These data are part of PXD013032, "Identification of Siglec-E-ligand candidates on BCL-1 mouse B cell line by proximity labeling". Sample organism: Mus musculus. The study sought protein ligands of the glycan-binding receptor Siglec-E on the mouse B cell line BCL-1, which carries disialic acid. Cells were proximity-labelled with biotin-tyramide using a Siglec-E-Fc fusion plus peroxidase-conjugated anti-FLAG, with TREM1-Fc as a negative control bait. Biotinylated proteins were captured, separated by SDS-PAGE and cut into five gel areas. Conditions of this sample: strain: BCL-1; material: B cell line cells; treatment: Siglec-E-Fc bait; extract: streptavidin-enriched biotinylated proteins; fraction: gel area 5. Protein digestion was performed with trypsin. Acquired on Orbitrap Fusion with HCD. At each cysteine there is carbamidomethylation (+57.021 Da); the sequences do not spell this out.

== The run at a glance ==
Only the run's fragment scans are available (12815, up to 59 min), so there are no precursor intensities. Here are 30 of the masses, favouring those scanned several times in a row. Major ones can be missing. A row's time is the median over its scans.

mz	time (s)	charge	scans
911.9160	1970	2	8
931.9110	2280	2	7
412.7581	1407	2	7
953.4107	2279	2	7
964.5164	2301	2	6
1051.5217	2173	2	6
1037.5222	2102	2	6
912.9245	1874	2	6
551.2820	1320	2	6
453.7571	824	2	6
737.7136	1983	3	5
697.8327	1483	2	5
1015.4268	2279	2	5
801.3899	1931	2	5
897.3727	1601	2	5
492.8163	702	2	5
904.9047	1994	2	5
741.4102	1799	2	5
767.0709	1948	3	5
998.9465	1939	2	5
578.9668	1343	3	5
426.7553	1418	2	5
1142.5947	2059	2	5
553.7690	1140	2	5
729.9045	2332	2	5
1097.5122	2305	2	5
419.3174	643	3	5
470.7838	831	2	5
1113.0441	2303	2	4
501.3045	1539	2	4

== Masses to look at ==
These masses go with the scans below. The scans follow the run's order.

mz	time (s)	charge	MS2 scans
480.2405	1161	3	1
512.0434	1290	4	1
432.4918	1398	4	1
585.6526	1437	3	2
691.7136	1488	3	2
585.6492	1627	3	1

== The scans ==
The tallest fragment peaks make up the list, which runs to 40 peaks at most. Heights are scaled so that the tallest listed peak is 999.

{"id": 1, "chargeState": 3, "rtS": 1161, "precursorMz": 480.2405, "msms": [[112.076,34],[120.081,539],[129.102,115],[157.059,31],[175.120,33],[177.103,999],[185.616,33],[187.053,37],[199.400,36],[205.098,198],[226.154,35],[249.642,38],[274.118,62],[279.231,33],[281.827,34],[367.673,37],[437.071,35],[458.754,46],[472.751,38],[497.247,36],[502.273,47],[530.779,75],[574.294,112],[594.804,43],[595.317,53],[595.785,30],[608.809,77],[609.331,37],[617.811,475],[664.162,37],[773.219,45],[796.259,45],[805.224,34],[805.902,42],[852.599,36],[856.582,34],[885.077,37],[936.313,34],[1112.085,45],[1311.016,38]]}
Peptide: GFSSGSAVVS(+27.99)GGSRR
How sure: 20%
Alternatives: GFSSGSAVVSGGS(+27.99)RR (20%)
Too few site-determining ions to place the modification firmly.
Peak labels under the best match:
175.120,y1
458.754,y9 2+
502.273,y10 2+
530.779,y11 2+
574.294,y12 2+
617.811,y13 2+
205.098,b2
608.809,y13-H2O 2+
274.118,b3-H2O
177.103,a2
120.081,immonium F

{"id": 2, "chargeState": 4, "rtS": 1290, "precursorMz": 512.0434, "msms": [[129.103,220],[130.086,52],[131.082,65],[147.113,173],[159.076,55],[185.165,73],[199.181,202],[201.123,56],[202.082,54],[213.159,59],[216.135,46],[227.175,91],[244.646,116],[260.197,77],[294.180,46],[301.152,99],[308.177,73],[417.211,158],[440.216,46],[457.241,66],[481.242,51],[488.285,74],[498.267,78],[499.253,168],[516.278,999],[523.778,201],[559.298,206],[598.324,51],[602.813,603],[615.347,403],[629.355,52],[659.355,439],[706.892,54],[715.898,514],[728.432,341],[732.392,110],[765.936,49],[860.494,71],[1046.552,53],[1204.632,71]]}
Peptide: SKSNVVLLSAGEKNEQTIK
How sure: 90%
Peak labels:
147.113,y1
260.197,y2
732.392,y6
1046.552,y9
523.778,y9 2+
559.298,y10 2+
602.813,y11 2+
659.355,y12 2+
715.898,y13 2+
216.135,b2
417.211,b4
516.278,b5
615.347,b6
308.177,b6 2+
728.432,b7
129.103,y1-H2O
130.086,y1-NH3
706.892,y13-H2O 2+
498.267,b5-H2O
499.253,b5-NH3
598.324,b6-NH3
488.285,a5
131.082,internal SA-CO
159.076,internal SA
185.165,internal VL-CO
199.181,internal LL-CO
201.123,internal LS
202.082,internal SN
213.159,internal VL
227.175,internal LL
301.152,internal SNV

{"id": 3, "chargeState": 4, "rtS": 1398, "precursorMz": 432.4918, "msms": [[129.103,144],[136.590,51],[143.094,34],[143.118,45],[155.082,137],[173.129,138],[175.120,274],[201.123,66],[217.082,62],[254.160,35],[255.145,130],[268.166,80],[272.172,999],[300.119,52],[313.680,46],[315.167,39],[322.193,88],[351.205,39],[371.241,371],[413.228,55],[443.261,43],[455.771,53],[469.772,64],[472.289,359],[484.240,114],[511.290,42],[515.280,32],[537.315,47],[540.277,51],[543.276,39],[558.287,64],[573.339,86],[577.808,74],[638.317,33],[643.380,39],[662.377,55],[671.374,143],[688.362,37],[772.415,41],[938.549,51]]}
Peptide: KGEKDIPGLTDTTVPR
How sure: 99%
Peak labels:
175.120,y1
272.172,y2
136.590,y2 2+
371.241,y3
472.289,y4
573.339,y5
688.362,y6
315.167,b3
443.261,b4
558.287,b5
671.374,b6
413.228,b8 2+
469.772,b9 2+
577.808,b11 2+
254.160,y2-H2O
255.145,y2-NH3
540.277,b5-H2O
511.290,b10-H2O 2+
643.380,a6
155.082,internal PG
173.129,internal TV-CO
201.123,internal TV
217.082,internal TD
268.166,internal IPG
484.240,internal PGLTD

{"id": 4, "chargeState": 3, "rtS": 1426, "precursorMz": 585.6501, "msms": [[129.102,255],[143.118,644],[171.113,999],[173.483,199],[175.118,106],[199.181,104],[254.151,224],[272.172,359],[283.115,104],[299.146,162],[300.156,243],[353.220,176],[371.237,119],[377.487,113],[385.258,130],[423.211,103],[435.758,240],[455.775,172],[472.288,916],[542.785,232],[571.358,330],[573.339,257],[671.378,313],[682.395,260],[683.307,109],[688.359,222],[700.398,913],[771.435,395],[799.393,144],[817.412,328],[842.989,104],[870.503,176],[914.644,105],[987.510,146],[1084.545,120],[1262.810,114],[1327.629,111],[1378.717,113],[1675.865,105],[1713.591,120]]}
Compared with scan 3, this peptide measures about 27.99 Da heavier. Shared peaks include that scan's b6, y1, y2, y3, y4, y5 and y6.
Peptide: KGEKDIPGLT(+27.99)DTTVPR
How sure: 90%
Peak labels:
175.118,y1
272.172,y2
371.237,y3
472.288,y4
573.339,y5
688.359,y6
817.412,y7
987.510,y9
1084.545,y10
542.785,y10 2+
671.378,b6
799.393,y7-H2O
300.156,internal GLT(+27.99)

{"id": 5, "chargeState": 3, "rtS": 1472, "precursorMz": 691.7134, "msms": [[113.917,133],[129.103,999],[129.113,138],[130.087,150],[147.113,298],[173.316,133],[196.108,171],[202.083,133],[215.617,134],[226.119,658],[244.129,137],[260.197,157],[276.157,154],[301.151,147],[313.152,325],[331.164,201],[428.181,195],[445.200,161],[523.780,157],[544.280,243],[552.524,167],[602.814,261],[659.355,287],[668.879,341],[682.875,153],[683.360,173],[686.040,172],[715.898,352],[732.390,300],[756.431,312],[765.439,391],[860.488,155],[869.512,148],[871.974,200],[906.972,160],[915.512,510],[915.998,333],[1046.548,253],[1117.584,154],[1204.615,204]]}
Relative to scan 2, this peptide measures about 27.97 Da heavier. The peaks in common include that scan's y1, y2, y6, y9, y9 2+, y11 2+, y12 2+ and y13 2+.
Peptide: (+27.99)-SKSNVVLLSAGEKNEQTIK
How sure: 80%
Alternatives: S(+27.99)KSNVVLLSAGEKNEQTIK (5%)
Too few site-determining ions to place the modification firmly.
Peak labels under the best match:
147.113,y1
260.197,y2
732.390,y6
860.488,y7
1046.548,y9
523.780,y9 2+
1117.584,y10
1204.615,y11
602.814,y11 2+
659.355,y12 2+
715.898,y13 2+
765.439,y14 2+
871.974,y16 2+
915.512,y17 2+
244.129,b2
331.164,b3
445.200,b4
544.280,b5
756.431,b7
869.512,b8
129.103,y1-H2O
130.087,y1-NH3
226.119,b2-H2O
313.152,b3-H2O
428.181,b4-NH3
686.040,precursor-NH3 3+
202.083,internal SN
301.151,internal SNV

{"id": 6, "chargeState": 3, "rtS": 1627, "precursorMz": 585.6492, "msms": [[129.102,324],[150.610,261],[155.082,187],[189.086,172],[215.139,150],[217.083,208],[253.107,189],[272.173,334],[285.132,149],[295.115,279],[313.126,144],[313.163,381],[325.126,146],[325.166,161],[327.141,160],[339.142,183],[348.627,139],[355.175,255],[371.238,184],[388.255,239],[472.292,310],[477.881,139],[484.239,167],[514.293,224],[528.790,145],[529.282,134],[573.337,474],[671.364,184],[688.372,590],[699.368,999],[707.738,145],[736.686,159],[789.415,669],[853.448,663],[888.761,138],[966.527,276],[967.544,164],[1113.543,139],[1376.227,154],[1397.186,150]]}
Same precursor as scan 4, but 3 min later. A modification may sit on another residue here, which would move the fragments between the two sites. Shared peaks include scan 4's y2, y3, y4, y5 and y6.
Peptide: KGEK(+27.99)DIPGLTDTTVPR
How sure: 80%
Alternatives: K(+27.99)GEKDIPGLTDTTVPR (10%)
Too few site-determining ions to place the modification firmly.
Peak labels under the best match:
272.173,y2
371.238,y3
472.292,y4
573.337,y5
688.372,y6
789.415,y7
528.790,y10 2+
699.368,b6
853.448,b8
966.527,b9
285.132,b5-NH3 2+
155.082,internal PG
189.086,internal TD-CO
215.139,internal LT
217.083,internal TD
484.239,internal PGLTD

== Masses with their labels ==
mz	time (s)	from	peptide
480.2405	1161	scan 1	GFSSGSAVVS(+27.99)GGSRR (only a guess)
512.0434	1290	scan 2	SKSNVVLLSAGEKNEQTIK
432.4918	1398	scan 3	KGEKDIPGLTDTTVPR
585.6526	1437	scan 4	KGEKDIPGLT(+27.99)DTTVPR
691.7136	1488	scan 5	(+27.99)-SKSNVVLLSAGEKNEQTIK (site uncertain)
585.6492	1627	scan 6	KGEK(+27.99)DIPGLTDTTVPR (site uncertain)